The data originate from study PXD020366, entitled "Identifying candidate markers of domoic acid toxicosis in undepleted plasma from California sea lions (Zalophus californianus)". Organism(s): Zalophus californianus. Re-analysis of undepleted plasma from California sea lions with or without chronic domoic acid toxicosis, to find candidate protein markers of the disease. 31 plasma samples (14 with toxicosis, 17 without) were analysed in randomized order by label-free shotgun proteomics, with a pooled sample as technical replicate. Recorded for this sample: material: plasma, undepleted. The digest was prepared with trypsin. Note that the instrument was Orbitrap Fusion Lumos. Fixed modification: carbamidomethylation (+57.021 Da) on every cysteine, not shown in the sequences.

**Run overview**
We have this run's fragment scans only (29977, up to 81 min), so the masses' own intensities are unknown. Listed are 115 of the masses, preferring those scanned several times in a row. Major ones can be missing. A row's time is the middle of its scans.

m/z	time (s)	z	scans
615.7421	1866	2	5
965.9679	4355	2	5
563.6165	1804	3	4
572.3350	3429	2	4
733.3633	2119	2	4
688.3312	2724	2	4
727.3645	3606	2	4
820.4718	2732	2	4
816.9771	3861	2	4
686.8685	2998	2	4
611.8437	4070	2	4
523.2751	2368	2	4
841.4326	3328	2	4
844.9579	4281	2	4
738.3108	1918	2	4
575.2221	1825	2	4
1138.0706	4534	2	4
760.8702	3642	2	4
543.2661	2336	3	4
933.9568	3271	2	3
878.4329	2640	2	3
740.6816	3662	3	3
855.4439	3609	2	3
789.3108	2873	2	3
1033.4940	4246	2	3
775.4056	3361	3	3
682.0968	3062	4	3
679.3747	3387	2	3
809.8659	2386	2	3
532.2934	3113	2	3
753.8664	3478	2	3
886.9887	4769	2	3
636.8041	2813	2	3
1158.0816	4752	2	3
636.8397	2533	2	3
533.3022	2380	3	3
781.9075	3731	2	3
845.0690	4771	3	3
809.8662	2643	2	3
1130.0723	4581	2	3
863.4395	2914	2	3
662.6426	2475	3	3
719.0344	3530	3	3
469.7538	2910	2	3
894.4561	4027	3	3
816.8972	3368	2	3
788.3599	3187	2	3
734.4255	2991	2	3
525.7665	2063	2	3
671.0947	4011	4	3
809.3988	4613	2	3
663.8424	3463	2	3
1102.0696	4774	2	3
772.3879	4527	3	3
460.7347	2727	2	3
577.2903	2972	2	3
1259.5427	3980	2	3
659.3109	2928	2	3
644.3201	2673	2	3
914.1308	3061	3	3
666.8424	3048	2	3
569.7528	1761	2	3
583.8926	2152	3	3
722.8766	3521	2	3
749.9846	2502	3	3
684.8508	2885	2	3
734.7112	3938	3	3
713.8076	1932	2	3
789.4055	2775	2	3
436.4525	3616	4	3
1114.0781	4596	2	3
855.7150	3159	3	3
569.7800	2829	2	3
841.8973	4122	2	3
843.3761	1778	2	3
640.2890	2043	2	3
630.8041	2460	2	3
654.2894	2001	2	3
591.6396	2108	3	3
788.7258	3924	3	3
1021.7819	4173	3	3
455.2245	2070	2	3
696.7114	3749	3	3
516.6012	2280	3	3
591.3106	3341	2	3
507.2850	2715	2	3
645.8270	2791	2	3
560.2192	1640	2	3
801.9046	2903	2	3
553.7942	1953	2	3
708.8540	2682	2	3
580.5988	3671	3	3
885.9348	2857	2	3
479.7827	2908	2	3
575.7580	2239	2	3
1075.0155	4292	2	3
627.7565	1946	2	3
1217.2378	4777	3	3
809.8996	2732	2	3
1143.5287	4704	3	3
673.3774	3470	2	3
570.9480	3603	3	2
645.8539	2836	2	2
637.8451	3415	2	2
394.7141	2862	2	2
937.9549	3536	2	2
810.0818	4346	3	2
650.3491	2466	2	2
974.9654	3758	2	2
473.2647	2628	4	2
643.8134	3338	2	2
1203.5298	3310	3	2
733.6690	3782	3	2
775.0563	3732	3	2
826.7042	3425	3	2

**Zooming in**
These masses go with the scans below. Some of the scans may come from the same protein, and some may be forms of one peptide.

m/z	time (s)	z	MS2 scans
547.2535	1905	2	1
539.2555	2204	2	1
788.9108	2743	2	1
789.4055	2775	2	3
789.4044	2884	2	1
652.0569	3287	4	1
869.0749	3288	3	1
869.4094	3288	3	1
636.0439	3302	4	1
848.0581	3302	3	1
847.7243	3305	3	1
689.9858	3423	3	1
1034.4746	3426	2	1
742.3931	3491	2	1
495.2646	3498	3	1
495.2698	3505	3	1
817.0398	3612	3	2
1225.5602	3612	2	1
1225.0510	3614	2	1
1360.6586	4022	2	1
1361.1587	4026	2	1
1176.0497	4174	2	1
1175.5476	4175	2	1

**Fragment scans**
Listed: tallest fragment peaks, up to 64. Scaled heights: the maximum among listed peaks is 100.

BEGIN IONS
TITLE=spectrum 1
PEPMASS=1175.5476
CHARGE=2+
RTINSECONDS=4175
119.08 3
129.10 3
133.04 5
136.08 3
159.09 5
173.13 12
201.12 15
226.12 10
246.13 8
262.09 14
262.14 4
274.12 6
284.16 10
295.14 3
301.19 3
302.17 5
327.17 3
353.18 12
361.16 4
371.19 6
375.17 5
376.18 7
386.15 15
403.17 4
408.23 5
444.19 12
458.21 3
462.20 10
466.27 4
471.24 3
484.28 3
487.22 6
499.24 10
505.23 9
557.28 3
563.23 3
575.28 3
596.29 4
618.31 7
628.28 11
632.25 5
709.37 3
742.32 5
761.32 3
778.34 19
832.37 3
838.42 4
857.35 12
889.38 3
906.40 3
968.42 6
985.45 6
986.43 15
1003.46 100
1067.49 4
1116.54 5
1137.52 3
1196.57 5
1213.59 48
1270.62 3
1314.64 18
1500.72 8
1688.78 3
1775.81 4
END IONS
Interpretation: SITCISGMWTPLPQCIENDK (99%)
Explained peaks: 262.14 y2; 376.18 y3; 505.23 y4; 618.31 y5; 778.34 y6; 906.40 y7; 1003.46 y8; 1116.54 y9; 1213.59 y10; 1314.64 y11; 1500.72 y12; 1688.78 y14; 1775.81 y15; 201.12 b2; 302.17 b3; 462.20 b4; 575.28 b5; 1137.52 b10; 129.10 y1-18; 487.22 y4-18; 761.32 y6-17; 889.38 y7-17; 985.45 y8-18; 986.43 y8-17; 1196.57 y10-17; 284.16 b3-18; 444.19 b4-18; 557.28 b5-18; 832.37 b8-18; 173.13 a2; 226.12 int PQ; 246.13 int CI-28; 262.09 int TC; 274.12 int CI; 361.16 int CIS; 375.17 int ITC; 386.15 int PQC; 403.17 int CIE; 499.24 int LPQC; 596.29 int PLPQC; 628.28 int PQCIE; 709.37 int PLPQCI; 742.32 int PQCIEN; 133.04 Imm-C(cam); 159.09 Imm-W

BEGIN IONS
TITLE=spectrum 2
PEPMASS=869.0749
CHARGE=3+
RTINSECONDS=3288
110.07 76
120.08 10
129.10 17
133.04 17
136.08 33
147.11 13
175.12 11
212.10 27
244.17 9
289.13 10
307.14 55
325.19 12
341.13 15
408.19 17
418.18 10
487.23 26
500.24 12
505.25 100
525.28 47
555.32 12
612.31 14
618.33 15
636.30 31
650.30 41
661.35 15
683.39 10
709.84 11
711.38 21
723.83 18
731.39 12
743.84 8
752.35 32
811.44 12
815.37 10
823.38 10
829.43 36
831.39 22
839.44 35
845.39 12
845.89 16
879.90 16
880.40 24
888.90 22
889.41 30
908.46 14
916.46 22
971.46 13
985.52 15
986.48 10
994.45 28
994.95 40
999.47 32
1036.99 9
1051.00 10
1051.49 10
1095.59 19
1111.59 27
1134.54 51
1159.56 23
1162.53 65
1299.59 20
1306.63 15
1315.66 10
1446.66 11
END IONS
Interpretation: RVGPDSVQCYHFGWSPNLPTCK (99%)
Explained peaks: 147.11 y1; 307.14 y2; 408.19 y3; 505.25 y4; 618.33 y5; 829.43 y7; 916.46 y8; 1159.56 y10; 1306.63 y11; 525.28 b5; 612.31 b6; 711.38 b7; 839.44 b8; 999.47 b9; 500.24 b9^2; 1162.53 b10; 1299.59 b11; 650.30 b11^2; 1446.66 b12; 723.83 b12^2; 752.35 b13^2; 845.39 b14^2; 888.90 b15^2; 994.45 b17^2; 129.10 y1-18; 289.13 y2-18; 487.23 y4-18; 120.08 b2-17^2; 743.84 b13-17^2; 879.90 b15-18^2; 683.39 a7; 1134.54 a10; 212.10 int PN; 325.19 int PNL; 110.07 Imm-H; 133.04 Imm-C(cam); 136.08 Imm-Y; 845.89 b14^2 iso1; 880.40 b15-18^2 iso1; 889.41 b15^2 iso1; 994.95 b17^2 iso1

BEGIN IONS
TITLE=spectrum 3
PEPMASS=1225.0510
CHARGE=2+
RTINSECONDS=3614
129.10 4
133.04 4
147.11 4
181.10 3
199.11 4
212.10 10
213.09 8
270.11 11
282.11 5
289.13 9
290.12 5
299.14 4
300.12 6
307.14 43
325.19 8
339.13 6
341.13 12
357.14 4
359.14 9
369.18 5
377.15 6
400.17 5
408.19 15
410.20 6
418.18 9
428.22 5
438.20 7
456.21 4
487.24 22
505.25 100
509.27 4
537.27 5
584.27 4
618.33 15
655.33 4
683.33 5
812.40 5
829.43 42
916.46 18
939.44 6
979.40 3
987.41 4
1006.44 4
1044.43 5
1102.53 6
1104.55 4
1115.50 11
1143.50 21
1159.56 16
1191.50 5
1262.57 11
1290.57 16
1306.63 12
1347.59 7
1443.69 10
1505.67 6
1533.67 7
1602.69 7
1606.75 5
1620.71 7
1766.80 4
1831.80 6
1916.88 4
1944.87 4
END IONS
Compared with scan 2, the neutral mass is about 156.12 Da lighter. Shared peaks include that scan's y2, y3, y4, y5, y7, y8, y10 and y11. Moved by the same mass: that scan's b8 to 683.33 (b7 here), b10 to 1006.44 (b9 here), b11 to 1143.50 (b10 here), b12 to 1290.57 (b11 here).
Interpretation: VGPDSVQCYHFGWSPNLPTCK (99%)
Explained peaks: 147.11 y1; 307.14 y2; 408.19 y3; 505.25 y4; 618.33 y5; 829.43 y7; 916.46 y8; 1102.53 y9; 1159.56 y10; 1306.63 y11; 1443.69 y12; 1606.75 y13; 1766.80 y14; 369.18 b4; 456.21 b5; 683.33 b7; 1006.44 b9; 1143.50 b10; 1290.57 b11; 1347.59 b12; 1533.67 b13; 1620.71 b14; 1831.80 b16; 1944.87 b17; 289.13 y2-18; 290.12 y2-17; 487.24 y4-18; 812.40 y7-17; 438.20 b5-18; 537.27 b6-18; 1602.69 b14-18; 129.10 a2; 428.22 a5; 1115.50 a10; 1262.57 a11; 1505.67 a13; 1916.88 a17; 181.10 int PT-18; 199.11 int PT; 212.10 int PN; 213.09 int PD; 270.11 int GPD; 282.11 int PDS-18; 299.14 int SPN; 300.12 int PDS; 325.19 int PNL; 341.13 int PTC-18; 357.14 int GPDS; 359.14 int PTC; 133.04 Imm-C(cam)

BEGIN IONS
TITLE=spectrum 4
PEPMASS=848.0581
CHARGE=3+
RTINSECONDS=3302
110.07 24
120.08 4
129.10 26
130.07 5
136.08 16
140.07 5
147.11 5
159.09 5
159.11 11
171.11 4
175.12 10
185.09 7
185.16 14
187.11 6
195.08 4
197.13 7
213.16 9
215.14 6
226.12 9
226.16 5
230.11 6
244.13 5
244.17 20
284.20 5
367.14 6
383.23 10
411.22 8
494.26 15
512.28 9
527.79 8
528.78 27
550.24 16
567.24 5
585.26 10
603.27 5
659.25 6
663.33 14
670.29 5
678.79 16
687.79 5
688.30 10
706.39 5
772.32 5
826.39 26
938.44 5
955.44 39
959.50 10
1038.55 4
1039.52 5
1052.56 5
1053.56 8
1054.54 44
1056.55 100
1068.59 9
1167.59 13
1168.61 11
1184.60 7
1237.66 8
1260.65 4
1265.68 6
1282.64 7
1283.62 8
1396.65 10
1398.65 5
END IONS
Interpretation: ETDKEIYEHNDLVEYICNTR with an M+1 precursor (90%)
Explained peaks: 175.12 y1; 550.24 y4; 663.33 y5; 826.39 y6; 955.44 y7; 1167.59 y9; 1396.65 y11; 603.27 b5; 687.79 b11^2; 585.26 b5-18; 678.79 b11-18^2; 367.14 int HND; 110.07 Imm-H; 136.08 Imm-Y; 688.30 b11^2 iso1

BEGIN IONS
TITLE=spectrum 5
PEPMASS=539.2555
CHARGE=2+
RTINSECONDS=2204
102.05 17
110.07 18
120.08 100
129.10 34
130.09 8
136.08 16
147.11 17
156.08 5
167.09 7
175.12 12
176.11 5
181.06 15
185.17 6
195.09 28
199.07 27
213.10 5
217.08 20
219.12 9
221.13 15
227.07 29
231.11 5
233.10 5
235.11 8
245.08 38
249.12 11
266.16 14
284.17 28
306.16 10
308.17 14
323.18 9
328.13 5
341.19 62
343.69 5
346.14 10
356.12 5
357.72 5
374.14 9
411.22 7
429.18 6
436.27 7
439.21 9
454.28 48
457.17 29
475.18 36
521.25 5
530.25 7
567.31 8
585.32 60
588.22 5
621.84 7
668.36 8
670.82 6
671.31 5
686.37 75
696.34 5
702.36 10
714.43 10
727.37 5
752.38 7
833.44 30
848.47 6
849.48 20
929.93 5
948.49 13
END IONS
Interpretation: EDFTMIGHK (99%)
Explained peaks: 147.11 y1; 284.17 y2; 341.19 y3; 454.28 y4; 585.32 y5; 686.37 y6; 343.69 y6^2; 833.44 y7; 245.08 b2; 129.10 y1-18; 130.09 y1-17; 266.16 y2-18; 323.18 y3-18; 436.27 y4-18; 668.36 y6-18; 227.07 b2-18; 374.14 b3-18; 475.18 b4-18; 102.05 a1; 217.08 a2; 530.25 p-18^2; 167.09 int GH-28; 195.09 int GH; 221.13 int FT-28; 231.11 int FT-18; 233.10 int TM; 249.12 int FT; 308.17 int IGH; 439.21 int MIGH; 110.07 Imm-H; 120.08 Imm-F

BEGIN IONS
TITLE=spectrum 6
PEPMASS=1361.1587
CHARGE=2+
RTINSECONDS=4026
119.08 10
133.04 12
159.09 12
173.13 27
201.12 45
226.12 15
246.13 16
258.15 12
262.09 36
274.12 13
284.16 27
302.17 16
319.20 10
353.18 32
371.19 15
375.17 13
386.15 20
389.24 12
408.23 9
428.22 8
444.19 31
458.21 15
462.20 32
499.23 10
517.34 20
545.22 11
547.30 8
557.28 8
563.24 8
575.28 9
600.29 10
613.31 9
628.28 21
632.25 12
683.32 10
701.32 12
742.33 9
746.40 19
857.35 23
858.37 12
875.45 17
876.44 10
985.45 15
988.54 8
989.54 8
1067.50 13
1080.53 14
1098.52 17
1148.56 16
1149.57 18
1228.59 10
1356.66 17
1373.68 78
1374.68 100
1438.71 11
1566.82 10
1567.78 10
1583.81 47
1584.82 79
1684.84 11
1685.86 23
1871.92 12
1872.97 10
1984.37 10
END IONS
Interpretation: SITCISGMWTPLPQCIENDKLEK with an M+1 precursor (98%)
Explained peaks: 389.24 y3; 517.34 y4; 746.40 y6; 875.45 y7; 988.54 y8; 1148.56 y9; 1373.68 y11; 1583.81 y13; 1684.84 y14; 201.12 b2; 302.17 b3; 462.20 b4; 575.28 b5; 258.15 y2-18; 1356.66 y11-17; 284.16 b3-18; 444.19 b4-18; 557.28 b5-18; 701.32 b7-18; 173.13 a2; 386.15 int PQC; 499.23 int LPQC; 133.04 Imm-C(cam); 159.09 Imm-W; 989.54 y8 iso1; 1149.57 y9 iso1; 1374.68 y11 iso1; 1584.82 y13 iso1; 1685.86 y14 iso1

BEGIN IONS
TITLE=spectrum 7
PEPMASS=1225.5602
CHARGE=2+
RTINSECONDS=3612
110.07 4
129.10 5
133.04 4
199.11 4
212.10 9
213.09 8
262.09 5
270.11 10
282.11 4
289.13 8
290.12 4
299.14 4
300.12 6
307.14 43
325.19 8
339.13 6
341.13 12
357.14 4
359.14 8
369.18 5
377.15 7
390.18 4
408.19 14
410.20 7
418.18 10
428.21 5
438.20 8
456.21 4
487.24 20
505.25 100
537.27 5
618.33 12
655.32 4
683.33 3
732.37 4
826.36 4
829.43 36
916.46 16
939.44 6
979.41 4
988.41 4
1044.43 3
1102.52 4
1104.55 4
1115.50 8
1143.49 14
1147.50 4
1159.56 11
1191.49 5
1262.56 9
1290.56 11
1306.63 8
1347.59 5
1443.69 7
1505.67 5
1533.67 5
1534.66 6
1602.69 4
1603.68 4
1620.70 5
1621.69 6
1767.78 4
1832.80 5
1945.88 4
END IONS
Interpretation: VGPDSVQCYHFGWSPNLPTCK with an M+1 precursor (99%)
Explained peaks: 307.14 y2; 408.19 y3; 505.25 y4; 618.33 y5; 732.37 y6; 829.43 y7; 916.46 y8; 1159.56 y10; 1306.63 y11; 1443.69 y12; 369.18 b4; 456.21 b5; 683.33 b7; 1143.49 b10; 1290.56 b11; 1347.59 b12; 1533.67 b13; 1620.70 b14; 289.13 y2-18; 290.12 y2-17; 390.18 y3-18; 487.24 y4-18; 438.20 b5-18; 537.27 b6-18; 988.41 b9-18; 1602.69 b14-18; 1603.68 b14-17; 129.10 a2; 428.21 a5; 1115.50 a10; 1262.56 a11; 1505.67 a13; 199.11 int PT; 212.10 int PN; 213.09 int PD; 262.09 int TC; 270.11 int GPD; 282.11 int PDS-18; 299.14 int SPN; 300.12 int PDS; 325.19 int PNL; 341.13 int PTC-18; 357.14 int GPDS; 359.14 int PTC; 110.07 Imm-H; 133.04 Imm-C(cam); 1534.66 b13 iso1; 1621.69 b14 iso1

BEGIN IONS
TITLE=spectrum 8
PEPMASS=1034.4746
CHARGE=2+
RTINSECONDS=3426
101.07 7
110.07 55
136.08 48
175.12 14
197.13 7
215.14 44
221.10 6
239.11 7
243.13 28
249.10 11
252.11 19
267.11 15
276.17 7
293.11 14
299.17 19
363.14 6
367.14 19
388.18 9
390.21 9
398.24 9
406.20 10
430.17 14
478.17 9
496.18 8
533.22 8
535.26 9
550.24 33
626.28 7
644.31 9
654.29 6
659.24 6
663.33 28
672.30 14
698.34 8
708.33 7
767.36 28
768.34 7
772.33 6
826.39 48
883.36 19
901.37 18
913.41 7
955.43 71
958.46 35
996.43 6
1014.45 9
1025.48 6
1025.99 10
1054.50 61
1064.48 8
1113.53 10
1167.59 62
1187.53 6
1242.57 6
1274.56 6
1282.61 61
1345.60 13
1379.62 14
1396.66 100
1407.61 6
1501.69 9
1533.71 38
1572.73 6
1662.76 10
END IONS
Interpretation: EIYEHNDLVEYICNTR (99%)
Explained peaks: 175.12 y1; 276.17 y2; 390.21 y3; 550.24 y4; 663.33 y5; 826.39 y6; 955.43 y7; 1054.50 y8; 1167.59 y9; 1282.61 y10; 1396.66 y11; 1533.71 y12; 767.36 y12^2; 1662.76 y13; 913.41 y14^2; 243.13 b2; 406.20 b3; 672.30 b5; 901.37 b7; 1014.45 b8; 1113.53 b9; 1242.57 b10; 533.22 y4-17; 1379.62 y11-17; 388.18 b3-18; 654.29 b5-18; 768.34 b6-18; 883.36 b7-18; 1501.69 b12-17; 215.14 a2; 644.31 a5; 1025.48 p-18^2; 239.11 int EH-28; 249.10 int EH-18; 252.11 int HN; 267.11 int EH; 293.11 int YE; 367.14 int HND; 430.17 int YEH; 496.18 int EHND; 110.07 Imm-H; 136.08 Imm-Y; 1025.99 p-18^2 iso1

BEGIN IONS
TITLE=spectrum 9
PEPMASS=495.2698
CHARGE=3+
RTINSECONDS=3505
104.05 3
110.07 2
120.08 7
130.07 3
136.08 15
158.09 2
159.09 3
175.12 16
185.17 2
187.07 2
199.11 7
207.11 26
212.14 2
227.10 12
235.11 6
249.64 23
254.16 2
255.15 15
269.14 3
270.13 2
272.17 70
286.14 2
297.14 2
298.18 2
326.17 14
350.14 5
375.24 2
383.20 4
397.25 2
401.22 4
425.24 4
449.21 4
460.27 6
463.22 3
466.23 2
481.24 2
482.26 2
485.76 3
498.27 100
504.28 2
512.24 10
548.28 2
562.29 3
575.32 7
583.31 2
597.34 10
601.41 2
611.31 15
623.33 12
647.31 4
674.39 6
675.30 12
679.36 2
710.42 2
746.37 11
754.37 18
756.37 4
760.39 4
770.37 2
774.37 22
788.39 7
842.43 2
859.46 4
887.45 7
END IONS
Interpretation: VPEVGEYLVPEPR (90%)
Explained peaks: 175.12 y1; 272.17 y2; 401.22 y3; 498.27 y4; 249.64 y4^2; 597.34 y5; 710.42 y6; 326.17 b3; 425.24 b4; 482.26 b5; 611.31 b6; 774.37 b7; 887.45 b8; 158.09 y1-17; 254.16 y2-18; 255.15 y2-17; 481.24 y4-17; 298.18 a3; 397.25 a4; 583.31 a6; 746.37 a7; 859.46 a8; 187.07 int GE; 199.11 int PE-28; 227.10 int PE; 286.14 int EVG; 350.14 int GEY; 449.21 int VGEY; 463.22 int GEYL; 512.24 int PEVGE; 675.30 int PEVGEY; 136.08 Imm-Y

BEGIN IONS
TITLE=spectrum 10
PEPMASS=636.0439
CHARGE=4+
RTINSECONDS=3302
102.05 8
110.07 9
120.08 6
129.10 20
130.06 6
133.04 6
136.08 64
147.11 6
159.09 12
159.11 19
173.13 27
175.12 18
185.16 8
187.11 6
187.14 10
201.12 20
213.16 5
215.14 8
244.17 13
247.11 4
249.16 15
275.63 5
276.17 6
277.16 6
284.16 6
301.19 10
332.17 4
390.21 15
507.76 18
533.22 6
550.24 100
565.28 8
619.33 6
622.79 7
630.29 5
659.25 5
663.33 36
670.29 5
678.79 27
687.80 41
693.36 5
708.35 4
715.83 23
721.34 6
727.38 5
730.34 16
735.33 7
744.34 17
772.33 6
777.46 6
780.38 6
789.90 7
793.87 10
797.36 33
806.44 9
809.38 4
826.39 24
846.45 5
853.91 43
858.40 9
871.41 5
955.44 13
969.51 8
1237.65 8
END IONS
Relative to scan 8, this peptide measures about 473.21 Da heavier. Shared peaks include scan 8's y1, y2, y3, y4, y5, y6 and y7.
Interpretation: ETDKEIYEHNDLVEYICNTR (90%)
Explained peaks: 175.12 y1; 276.17 y2; 390.21 y3; 550.24 y4; 275.63 y4^2; 663.33 y5; 332.17 y5^2; 826.39 y6; 955.44 y7; 687.80 b11^2; 744.34 b12^2; 793.87 b13^2; 858.40 b14^2; 533.22 y4-17; 678.79 b11-18^2; 735.33 b12-18^2; 102.05 a1; 185.16 int LV-28; 213.16 int LV; 249.16 int IY-28; 277.16 int IY; 110.07 Imm-H; 133.04 Imm-C(cam); 136.08 Imm-Y

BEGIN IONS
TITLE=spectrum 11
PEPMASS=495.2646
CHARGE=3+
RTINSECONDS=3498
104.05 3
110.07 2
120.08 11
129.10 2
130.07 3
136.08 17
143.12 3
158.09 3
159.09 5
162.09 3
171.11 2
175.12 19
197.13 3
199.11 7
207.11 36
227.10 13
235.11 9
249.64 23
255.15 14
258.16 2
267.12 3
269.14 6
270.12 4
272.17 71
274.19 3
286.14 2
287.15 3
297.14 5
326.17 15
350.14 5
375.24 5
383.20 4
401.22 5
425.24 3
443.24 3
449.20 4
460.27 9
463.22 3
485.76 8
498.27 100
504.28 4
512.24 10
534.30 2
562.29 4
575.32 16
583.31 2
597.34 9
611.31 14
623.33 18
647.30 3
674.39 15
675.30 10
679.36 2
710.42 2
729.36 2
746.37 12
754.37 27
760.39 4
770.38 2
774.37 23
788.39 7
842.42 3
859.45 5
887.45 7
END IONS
Same precursor as scan 9 and at about the same time. Shared peaks include that scan's b8, y1, y2, y3, y4, y4^2, y5 and y6.
Interpretation: VPEVGEYLVPEPR (99%)
Explained peaks: 175.12 y1; 272.17 y2; 401.22 y3; 498.27 y4; 249.64 y4^2; 597.34 y5; 710.42 y6; 197.13 b2; 326.17 b3; 425.24 b4; 611.31 b6; 774.37 b7; 887.45 b8; 158.09 y1-17; 255.15 y2-17; 583.31 a6; 746.37 a7; 859.45 a8; 199.11 int PE-28; 227.10 int PE; 286.14 int EVG; 449.20 int VGEY; 463.22 int GEYL; 512.24 int PEVGE; 675.30 int PEVGEY; 136.08 Imm-Y

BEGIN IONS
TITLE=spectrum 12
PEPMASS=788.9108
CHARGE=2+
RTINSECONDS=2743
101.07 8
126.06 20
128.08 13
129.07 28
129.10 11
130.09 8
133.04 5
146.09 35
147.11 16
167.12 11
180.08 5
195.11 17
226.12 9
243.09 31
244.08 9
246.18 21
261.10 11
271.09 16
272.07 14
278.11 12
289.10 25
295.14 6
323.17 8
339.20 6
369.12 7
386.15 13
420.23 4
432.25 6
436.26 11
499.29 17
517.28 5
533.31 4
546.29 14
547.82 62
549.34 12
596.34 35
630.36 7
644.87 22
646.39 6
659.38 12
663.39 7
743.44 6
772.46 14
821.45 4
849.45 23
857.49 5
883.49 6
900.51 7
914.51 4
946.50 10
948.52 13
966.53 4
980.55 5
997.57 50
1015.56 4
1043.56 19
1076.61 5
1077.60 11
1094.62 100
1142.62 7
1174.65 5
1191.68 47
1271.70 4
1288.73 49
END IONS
Interpretation: QCPPPPQLLNGEVK (99%)
Explained peaks: 147.11 y1; 246.18 y2; 432.25 y4; 546.29 y5; 659.38 y6; 772.46 y7; 900.51 y8; 997.57 y9; 499.29 y9^2; 1094.62 y10; 547.82 y10^2; 1191.68 y11; 596.34 y11^2; 1288.73 y12; 644.87 y12^2; 289.10 b2; 386.15 b3; 129.10 y1-18; 130.09 y1-17; 883.49 y8-17; 980.55 y9-17; 1076.61 y10-18; 1077.60 y10-17; 1174.65 y11-17; 1271.70 y12-17; 271.09 b2-18; 272.07 b2-17; 369.12 b3-17; 101.07 a1; 261.10 a2; 167.12 int PP-28; 195.11 int PP; 226.12 int PQ; 323.17 int PPQ; 339.20 int PQL; 420.23 int PPPQ; 436.26 int PPQL; 517.28 int PPPPQ; 533.31 int PPPQL; 549.34 int PPQLL; 630.36 int PPPPQL; 663.39 int PPQLLN; 133.04 Imm-C(cam)

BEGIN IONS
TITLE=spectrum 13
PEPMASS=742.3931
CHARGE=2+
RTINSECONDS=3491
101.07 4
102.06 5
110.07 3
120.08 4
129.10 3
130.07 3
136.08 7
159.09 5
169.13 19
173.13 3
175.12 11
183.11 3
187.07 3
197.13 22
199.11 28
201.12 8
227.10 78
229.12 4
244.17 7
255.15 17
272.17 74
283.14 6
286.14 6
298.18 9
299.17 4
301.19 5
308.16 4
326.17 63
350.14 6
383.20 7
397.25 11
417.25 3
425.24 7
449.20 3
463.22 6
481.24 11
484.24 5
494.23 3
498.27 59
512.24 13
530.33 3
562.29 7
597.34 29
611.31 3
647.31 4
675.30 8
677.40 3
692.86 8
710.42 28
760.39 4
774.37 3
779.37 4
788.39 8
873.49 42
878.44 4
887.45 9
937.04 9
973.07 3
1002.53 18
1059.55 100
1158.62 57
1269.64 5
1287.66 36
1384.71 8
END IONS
The same neutral mass as scan 11, in a different charge state and at about the same time. The peaks in common include that scan's b6, b7, b8, y1, y2, y4, y5 and y6.
Interpretation: VPEVGEYLVPEPR (99%)
Explained peaks: 175.12 y1; 272.17 y2; 498.27 y4; 597.34 y5; 710.42 y6; 873.49 y7; 1002.53 y8; 1059.55 y9; 1158.62 y10; 1287.66 y11; 1384.71 y12; 692.86 y12^2; 197.13 b2; 326.17 b3; 425.24 b4; 611.31 b6; 774.37 b7; 887.45 b8; 255.15 y2-17; 481.24 y4-17; 1269.64 y11-18; 308.16 b3-18; 169.13 a2; 298.18 a3; 397.25 a4; 187.07 int GE; 199.11 int PE-28; 201.12 int EV-28; 227.10 int PE; 229.12 int EV; 286.14 int EVG; 350.14 int GEY; 383.20 int PEVG; 449.20 int VGEY; 463.22 int GEYL; 512.24 int PEVGE; 675.30 int PEVGEY; 102.06 Imm-E; 136.08 Imm-Y

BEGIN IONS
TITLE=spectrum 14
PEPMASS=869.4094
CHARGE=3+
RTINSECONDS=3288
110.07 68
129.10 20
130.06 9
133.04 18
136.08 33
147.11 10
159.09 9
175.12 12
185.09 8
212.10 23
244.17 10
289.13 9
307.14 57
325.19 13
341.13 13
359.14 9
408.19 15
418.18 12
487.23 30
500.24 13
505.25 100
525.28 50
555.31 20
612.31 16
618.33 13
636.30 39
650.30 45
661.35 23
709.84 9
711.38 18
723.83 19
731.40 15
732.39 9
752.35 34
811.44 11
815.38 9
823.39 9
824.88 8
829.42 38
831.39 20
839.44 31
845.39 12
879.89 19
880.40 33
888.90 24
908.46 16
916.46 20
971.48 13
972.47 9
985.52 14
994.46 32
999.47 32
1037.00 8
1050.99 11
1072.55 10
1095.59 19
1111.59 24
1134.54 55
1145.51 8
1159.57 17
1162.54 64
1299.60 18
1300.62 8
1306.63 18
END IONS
Interpretation: RVGPDSVQCYHFGWSPNLPTCK with an M+1 precursor (99%)
Explained peaks: 147.11 y1; 307.14 y2; 408.19 y3; 505.25 y4; 618.33 y5; 829.42 y7; 916.46 y8; 1159.57 y10; 1306.63 y11; 525.28 b5; 612.31 b6; 711.38 b7; 839.44 b8; 999.47 b9; 500.24 b9^2; 1162.54 b10; 1299.60 b11; 650.30 b11^2; 723.83 b12^2; 752.35 b13^2; 845.39 b14^2; 888.90 b15^2; 994.46 b17^2; 1050.99 b18^2; 129.10 y1-18; 289.13 y2-18; 487.23 y4-18; 1145.51 b10-17; 879.89 b15-18^2; 880.40 b15-17^2; 971.48 a9; 1134.54 a10; 185.09 int SP; 212.10 int PN; 325.19 int PNL; 341.13 int PTC-18; 359.14 int PTC; 110.07 Imm-H; 133.04 Imm-C(cam); 136.08 Imm-Y; 159.09 Imm-W

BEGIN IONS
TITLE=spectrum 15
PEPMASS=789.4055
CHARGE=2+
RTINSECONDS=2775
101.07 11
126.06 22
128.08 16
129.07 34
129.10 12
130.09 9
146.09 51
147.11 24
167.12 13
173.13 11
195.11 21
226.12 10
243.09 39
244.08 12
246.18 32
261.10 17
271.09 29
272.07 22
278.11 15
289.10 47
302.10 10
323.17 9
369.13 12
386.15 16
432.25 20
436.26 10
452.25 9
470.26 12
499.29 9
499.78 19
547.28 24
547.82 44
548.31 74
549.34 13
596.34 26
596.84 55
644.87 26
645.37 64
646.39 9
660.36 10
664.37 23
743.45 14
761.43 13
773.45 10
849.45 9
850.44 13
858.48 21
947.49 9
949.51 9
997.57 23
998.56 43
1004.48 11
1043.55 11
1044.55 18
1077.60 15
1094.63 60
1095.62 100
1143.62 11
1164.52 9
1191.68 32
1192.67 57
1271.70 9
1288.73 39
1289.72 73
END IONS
Against scan 12, the neutral mass is about 0.99 Da heavier. Recurring here: that scan's b2, b3, y1, y2 and y4. Shifted by that mass, divided by the ion's charge: that scan's y5 to 547.28, y6 to 660.36, y7 to 773.45, y9 to 998.56, y9^2 to 499.78.
Interpretation: QCPPPPQLLN[Deamidated]GEVK (99%)
Explained peaks: 147.11 y1; 246.18 y2; 432.25 y4; 547.28 y5; 660.36 y6; 773.45 y7; 998.56 y9; 499.78 y9^2; 1095.62 y10; 548.31 y10^2; 1192.67 y11; 596.84 y11^2; 1289.72 y12; 645.37 y12^2; 289.10 b2; 386.15 b3; 129.10 y1-18; 130.09 y1-17; 1077.60 y10-18; 1271.70 y12-18; 271.09 b2-18; 272.07 b2-17; 369.13 b3-17; 101.07 a1; 261.10 a2; 167.12 int PP-28; 195.11 int PP; 226.12 int PQ; 302.10 int N[Deamidated]GE; 323.17 int PPQ; 436.26 int PPQL; 470.26 int QLLN[Deamidated]; 549.34 int PPQLL; 664.37 int PPQLLN[Deamidated]

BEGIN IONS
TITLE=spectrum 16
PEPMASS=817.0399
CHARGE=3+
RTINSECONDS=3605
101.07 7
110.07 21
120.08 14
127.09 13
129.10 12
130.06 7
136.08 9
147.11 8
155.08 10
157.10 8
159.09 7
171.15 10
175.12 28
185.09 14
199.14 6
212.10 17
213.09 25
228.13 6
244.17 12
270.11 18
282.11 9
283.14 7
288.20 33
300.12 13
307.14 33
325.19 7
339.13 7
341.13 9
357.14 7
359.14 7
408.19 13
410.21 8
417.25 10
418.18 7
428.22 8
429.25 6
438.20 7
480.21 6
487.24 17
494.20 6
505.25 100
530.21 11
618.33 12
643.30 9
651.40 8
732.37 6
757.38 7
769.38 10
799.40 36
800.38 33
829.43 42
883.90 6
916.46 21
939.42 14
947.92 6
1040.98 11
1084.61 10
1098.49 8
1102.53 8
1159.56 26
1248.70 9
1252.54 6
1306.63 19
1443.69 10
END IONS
The same neutral mass as scan 3, in a different charge state and at about the same time. Recurring here: that scan's y4, y5, y7, y8, y9, y10, y11 and y12.
Interpretation: VGPDSVQCYHFGWSPNLPTCK (99%)
Explained peaks: 147.11 y1; 307.14 y2; 408.19 y3; 505.25 y4; 618.33 y5; 732.37 y6; 829.43 y7; 916.46 y8; 1102.53 y9; 1159.56 y10; 1306.63 y11; 1443.69 y12; 883.90 y14^2; 947.92 y15^2; 1040.98 y17^2; 1098.49 y18^2; 157.10 b2; 487.24 y4-18; 438.20 b5-18; 129.10 a2; 127.09 int GP-28; 155.08 int GP; 185.09 int SP; 212.10 int PN; 213.09 int PD; 228.13 int VQ; 270.11 int GPD; 282.11 int PDS-18; 300.12 int PDS; 325.19 int PNL; 341.13 int PTC-18; 357.14 int GPDS; 359.14 int PTC; 101.07 Imm-Q; 110.07 Imm-H; 120.08 Imm-F; 136.08 Imm-Y; 159.09 Imm-W

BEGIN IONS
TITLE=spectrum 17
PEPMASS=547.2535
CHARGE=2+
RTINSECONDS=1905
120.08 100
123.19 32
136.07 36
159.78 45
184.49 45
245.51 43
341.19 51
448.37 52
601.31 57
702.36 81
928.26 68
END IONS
Compared with scan 5, this peptide measures about 16.00 Da heavier. Shared peaks include that scan's y3. Shifted by that mass: scan 5's y5 to 601.31, y6 to 702.36.
Interpretation: EDFTM[Oxidation]IGHK (90%)
Explained peaks: 341.19 y3; 601.31 y5; 702.36 y6; 120.08 Imm-F

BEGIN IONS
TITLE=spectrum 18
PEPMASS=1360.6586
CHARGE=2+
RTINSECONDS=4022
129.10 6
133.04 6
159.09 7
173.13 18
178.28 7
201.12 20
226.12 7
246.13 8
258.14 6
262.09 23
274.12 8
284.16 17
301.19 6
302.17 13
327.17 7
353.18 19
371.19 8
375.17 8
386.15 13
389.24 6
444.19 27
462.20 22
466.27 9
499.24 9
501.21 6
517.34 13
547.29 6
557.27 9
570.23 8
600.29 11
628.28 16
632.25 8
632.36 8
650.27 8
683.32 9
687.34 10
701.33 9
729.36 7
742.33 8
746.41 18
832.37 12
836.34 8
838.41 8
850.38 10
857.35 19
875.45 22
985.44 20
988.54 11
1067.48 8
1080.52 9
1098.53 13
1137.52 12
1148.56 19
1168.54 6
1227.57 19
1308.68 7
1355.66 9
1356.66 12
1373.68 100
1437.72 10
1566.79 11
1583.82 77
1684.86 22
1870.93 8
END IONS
Against scan 1, the neutral mass is about 370.22 Da heavier. Shared peaks include scan 1's b2, b3, b4 and b10. Moved by the same mass: scan 1's y2 to 632.36 (y5 here), y3 to 746.41 (y6 here), y4 to 875.45 (y7 here), y5 to 988.54 (y8 here), y6 to 1148.56 (y9 here).
Interpretation: SITCISGMWTPLPQCIENDKLEK (99%)
Explained peaks: 389.24 y3; 517.34 y4; 632.36 y5; 746.41 y6; 875.45 y7; 988.54 y8; 1148.56 y9; 1373.68 y11; 687.34 y11^2; 1583.82 y13; 1684.86 y14; 1870.93 y15; 201.12 b2; 302.17 b3; 462.20 b4; 850.38 b8; 1137.52 b10; 129.10 y1-18; 258.14 y2-18; 1355.66 y11-18; 1356.66 y11-17; 1566.79 y13-17; 284.16 b3-18; 444.19 b4-18; 557.27 b5-18; 701.33 b7-18; 832.37 b8-18; 173.13 a2; 226.12 int PQ; 246.13 int CI-28; 262.09 int TC; 274.12 int CI; 375.17 int ITC; 386.15 int PQC; 499.24 int LPQC; 628.28 int PQCIE; 742.33 int PQCIEN; 133.04 Imm-C(cam); 159.09 Imm-W

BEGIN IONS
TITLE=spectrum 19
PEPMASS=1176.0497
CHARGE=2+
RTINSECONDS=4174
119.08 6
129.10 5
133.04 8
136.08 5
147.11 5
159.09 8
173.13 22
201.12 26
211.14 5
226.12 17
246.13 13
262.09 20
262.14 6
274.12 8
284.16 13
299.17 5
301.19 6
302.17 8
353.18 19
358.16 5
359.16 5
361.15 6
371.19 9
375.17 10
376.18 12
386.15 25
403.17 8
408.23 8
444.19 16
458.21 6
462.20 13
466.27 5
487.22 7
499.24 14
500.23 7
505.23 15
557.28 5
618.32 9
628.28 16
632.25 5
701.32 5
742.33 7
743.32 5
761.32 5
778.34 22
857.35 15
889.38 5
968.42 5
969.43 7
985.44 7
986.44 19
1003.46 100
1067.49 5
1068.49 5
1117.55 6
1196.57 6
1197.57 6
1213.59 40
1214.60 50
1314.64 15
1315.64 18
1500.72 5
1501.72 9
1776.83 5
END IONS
Interpretation: SITCISGMWTPLPQCIENDK with an M+1 precursor (99%)
Explained peaks: 147.11 y1; 262.14 y2; 376.18 y3; 505.23 y4; 618.32 y5; 778.34 y6; 1003.46 y8; 1213.59 y10; 1314.64 y11; 1500.72 y12; 201.12 b2; 302.17 b3; 462.20 b4; 129.10 y1-18; 359.16 y3-17; 487.22 y4-18; 889.38 y7-17; 985.44 y8-18; 986.44 y8-17; 1196.57 y10-17; 284.16 b3-18; 444.19 b4-18; 557.28 b5-18; 701.32 b7-18; 173.13 a2; 211.14 int PL; 226.12 int PQ; 246.13 int CI-28; 262.09 int TC; 274.12 int CI; 361.15 int CIS; 375.17 int ITC; 386.15 int PQC; 403.17 int CIE; 499.24 int LPQC; 628.28 int PQCIE; 742.33 int PQCIEN; 133.04 Imm-C(cam); 159.09 Imm-W; 1197.57 y10-17 iso1; 1214.60 y10 iso1; 1315.64 y11 iso1; 1501.72 y12 iso1

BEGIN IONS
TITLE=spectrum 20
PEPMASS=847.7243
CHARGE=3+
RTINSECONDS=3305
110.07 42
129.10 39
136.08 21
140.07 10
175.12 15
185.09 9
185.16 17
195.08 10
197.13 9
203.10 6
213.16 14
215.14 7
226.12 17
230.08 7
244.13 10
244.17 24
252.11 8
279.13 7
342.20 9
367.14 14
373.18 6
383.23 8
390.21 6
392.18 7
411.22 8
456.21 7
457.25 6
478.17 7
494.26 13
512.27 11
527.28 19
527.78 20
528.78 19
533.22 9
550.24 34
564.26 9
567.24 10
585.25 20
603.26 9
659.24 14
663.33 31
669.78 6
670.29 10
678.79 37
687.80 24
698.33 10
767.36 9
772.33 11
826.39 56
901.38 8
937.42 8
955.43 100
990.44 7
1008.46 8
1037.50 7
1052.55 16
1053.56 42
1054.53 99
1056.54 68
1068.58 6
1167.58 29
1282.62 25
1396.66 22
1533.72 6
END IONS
Same neutral mass as scan 10, at another charge and at about the same time. The peaks in common include that scan's b11^2, y1, y3, y4, y5, y6 and y7.
Interpretation: ETDKEIYEHNDLVEYICNTR (99%)
Explained peaks: 175.12 y1; 390.21 y3; 550.24 y4; 663.33 y5; 826.39 y6; 955.43 y7; 1167.58 y9; 1282.62 y10; 1396.66 y11; 1533.72 y12; 767.36 y12^2; 603.26 b5; 1008.46 b8; 687.80 b11^2; 533.22 y4-17; 937.42 y7-18; 456.21 b4-18; 585.25 b5-18; 698.33 b6-18; 990.44 b8-18; 564.26 b9-18^2; 678.79 b11-18^2; 203.10 a2; 185.16 int LV-28; 213.16 int LV; 230.08 int ND; 244.13 int DK; 252.11 int HN; 342.20 int LVE; 367.14 int HND; 392.18 int VEY; 110.07 Imm-H; 136.08 Imm-Y

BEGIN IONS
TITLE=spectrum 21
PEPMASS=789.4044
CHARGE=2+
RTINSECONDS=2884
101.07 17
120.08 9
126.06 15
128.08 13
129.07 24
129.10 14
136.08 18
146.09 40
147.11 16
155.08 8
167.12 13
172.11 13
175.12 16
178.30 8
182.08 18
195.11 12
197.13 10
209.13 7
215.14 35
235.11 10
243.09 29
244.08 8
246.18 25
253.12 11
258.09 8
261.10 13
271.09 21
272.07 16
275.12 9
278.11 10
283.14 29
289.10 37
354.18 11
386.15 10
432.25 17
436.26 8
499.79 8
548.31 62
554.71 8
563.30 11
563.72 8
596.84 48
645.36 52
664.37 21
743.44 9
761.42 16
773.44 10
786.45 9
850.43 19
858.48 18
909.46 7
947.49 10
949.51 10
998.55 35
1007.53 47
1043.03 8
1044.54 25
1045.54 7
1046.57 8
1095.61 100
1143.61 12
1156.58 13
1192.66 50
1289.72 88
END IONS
Same precursor as scan 15, but 2 min later. Shared peaks include that scan's y9, y9^2, y10, y10^2, y11, y11^2, y12 and y12^2.
Interpretation: QCPPPPQLLN[Deamidated]GEVK (95%)
Explained peaks: 147.11 y1; 246.18 y2; 432.25 y4; 773.44 y7; 998.55 y9; 499.79 y9^2; 1095.61 y10; 548.31 y10^2; 1192.66 y11; 596.84 y11^2; 1289.72 y12; 645.36 y12^2; 289.10 b2; 386.15 b3; 129.10 y1-18; 271.09 b2-18; 272.07 b2-17; 101.07 a1; 261.10 a2; 167.12 int PP-28; 195.11 int PP; 258.09 int CP; 436.26 int PPQL; 664.37 int PPQLLN[Deamidated]

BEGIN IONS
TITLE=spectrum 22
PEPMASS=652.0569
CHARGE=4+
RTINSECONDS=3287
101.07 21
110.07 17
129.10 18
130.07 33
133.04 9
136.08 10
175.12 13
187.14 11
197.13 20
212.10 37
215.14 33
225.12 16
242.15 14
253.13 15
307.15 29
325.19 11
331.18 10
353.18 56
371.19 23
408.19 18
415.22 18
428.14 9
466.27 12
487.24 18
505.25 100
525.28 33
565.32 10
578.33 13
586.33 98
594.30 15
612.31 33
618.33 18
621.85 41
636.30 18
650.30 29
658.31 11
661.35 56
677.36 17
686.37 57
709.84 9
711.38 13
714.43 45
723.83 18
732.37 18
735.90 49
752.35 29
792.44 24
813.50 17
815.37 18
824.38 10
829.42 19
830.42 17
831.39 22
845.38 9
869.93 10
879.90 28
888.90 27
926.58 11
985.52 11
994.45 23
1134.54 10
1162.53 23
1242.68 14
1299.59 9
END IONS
Same neutral mass as scan 2, in a different charge state and at about the same time. Recurring here: scan 2's b14^2, b15^2, b17^2, y2, y3, y4, y5 and y7.
Interpretation: RVGPDSVQCYHFGWSPNLPTCK (99%)
Explained peaks: 307.15 y2; 408.19 y3; 505.25 y4; 253.13 y4^2; 618.33 y5; 732.37 y6; 829.42 y7; 415.22 y7^2; 525.28 b5; 612.31 b6; 711.38 b7; 1162.53 b10; 1299.59 b11; 650.30 b11^2; 723.83 b12^2; 752.35 b13^2; 845.38 b14^2; 888.90 b15^2; 994.45 b17^2; 129.10 y1-18; 487.24 y4-18; 594.30 b6-18; 879.90 b15-18^2; 1134.54 a10; 325.19 int PNL; 101.07 Imm-Q; 110.07 Imm-H; 133.04 Imm-C(cam); 136.08 Imm-Y

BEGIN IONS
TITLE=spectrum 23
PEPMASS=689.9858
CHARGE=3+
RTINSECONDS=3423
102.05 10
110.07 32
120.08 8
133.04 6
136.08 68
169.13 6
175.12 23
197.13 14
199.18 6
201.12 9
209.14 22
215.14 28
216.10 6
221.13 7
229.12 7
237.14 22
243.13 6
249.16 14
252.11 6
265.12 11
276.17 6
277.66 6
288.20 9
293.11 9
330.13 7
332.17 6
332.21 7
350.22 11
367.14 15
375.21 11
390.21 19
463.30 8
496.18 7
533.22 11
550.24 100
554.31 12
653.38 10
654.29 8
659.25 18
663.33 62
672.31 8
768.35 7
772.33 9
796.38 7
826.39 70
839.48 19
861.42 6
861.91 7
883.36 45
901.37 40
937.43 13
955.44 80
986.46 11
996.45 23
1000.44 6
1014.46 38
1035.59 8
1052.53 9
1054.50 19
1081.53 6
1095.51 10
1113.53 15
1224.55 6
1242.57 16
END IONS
The same neutral mass as scan 8, in a different charge state and at about the same time. The peaks in common include that scan's y1, y2, y3, y4, y5, y6, y7 and y8.
Interpretation: EIYEHNDLVEYICNTR (99%)
Explained peaks: 175.12 y1; 276.17 y2; 390.21 y3; 550.24 y4; 663.33 y5; 332.17 y5^2; 826.39 y6; 955.44 y7; 1054.50 y8; 243.13 b2; 672.31 b5; 901.37 b7; 1014.46 b8; 1113.53 b9; 1242.57 b10; 533.22 y4-17; 937.43 y7-18; 654.29 b5-18; 883.36 b7-18; 996.45 b8-18; 1095.51 b9-18; 1224.55 b10-18; 102.05 a1; 215.14 a2; 986.46 a8; 201.12 int DL-28; 216.10 int NT; 229.12 int DL; 252.11 int HN; 265.12 int YE-28; 293.11 int YE; 367.14 int HND; 496.18 int EHND; 110.07 Imm-H; 133.04 Imm-C(cam); 136.08 Imm-Y
Likely also present: HVIILM[Oxidation]TDGLHNMGGDPVSVVHEIR, 4+, precursor 689.61. Ions: 237.14 b2; 288.20 y2; 350.22 b3; 463.30 b4; 554.31 y4; 653.38 y5; 839.48 y7

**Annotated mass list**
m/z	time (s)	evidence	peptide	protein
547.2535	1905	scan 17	EDFTM[Oxidation]IGHK	CFH
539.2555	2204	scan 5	EDFTMIGHK	CFH
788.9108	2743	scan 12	QCPPPPQLLNGEVK	CFH
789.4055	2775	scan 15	QCPPPPQLLN[Deamidated]GEVK	CFH
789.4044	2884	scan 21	QCPPPPQLLN[Deamidated]GEVK	CFH
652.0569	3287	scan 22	RVGPDSVQCYHFGWSPNLPTCK	CFH
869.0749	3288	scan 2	RVGPDSVQCYHFGWSPNLPTCK	CFH
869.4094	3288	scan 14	RVGPDSVQCYHFGWSPNLPTCK with an M+1 precursor	CFH
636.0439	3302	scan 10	ETDKEIYEHNDLVEYICNTR	CFH
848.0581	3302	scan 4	ETDKEIYEHNDLVEYICNTR with an M+1 precursor	CFH
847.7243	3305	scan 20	ETDKEIYEHNDLVEYICNTR	CFH
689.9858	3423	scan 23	EIYEHNDLVEYICNTR	CFH
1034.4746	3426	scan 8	EIYEHNDLVEYICNTR	CFH
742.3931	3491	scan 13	VPEVGEYLVPEPR	CFH
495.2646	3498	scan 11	VPEVGEYLVPEPR	CFH
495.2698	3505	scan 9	VPEVGEYLVPEPR	CFH
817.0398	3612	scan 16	VGPDSVQCYHFGWSPNLPTCK	CFH
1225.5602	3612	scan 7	VGPDSVQCYHFGWSPNLPTCK with an M+1 precursor	CFH
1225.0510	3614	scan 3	VGPDSVQCYHFGWSPNLPTCK	CFH
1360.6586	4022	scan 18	SITCISGMWTPLPQCIENDKLEK	CFH
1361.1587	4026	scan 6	SITCISGMWTPLPQCIENDKLEK with an M+1 precursor	CFH
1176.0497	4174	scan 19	SITCISGMWTPLPQCIENDK with an M+1 precursor	CFH
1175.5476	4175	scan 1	SITCISGMWTPLPQCIENDK	CFH

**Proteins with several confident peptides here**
- Scans 1, 2, 3, 4, 5, 6, 7, 8, 9, 10, 11, 12, 13, 14, 15, 16, 17, 18, 19, 20, 21, 22 and 23: 9 peptides of Complement factor H isoform X2 (CFH, A0A6P9EY91). These scans cover residues 268-280, 300-321, 326-359 and 419-450 of its 937 residues.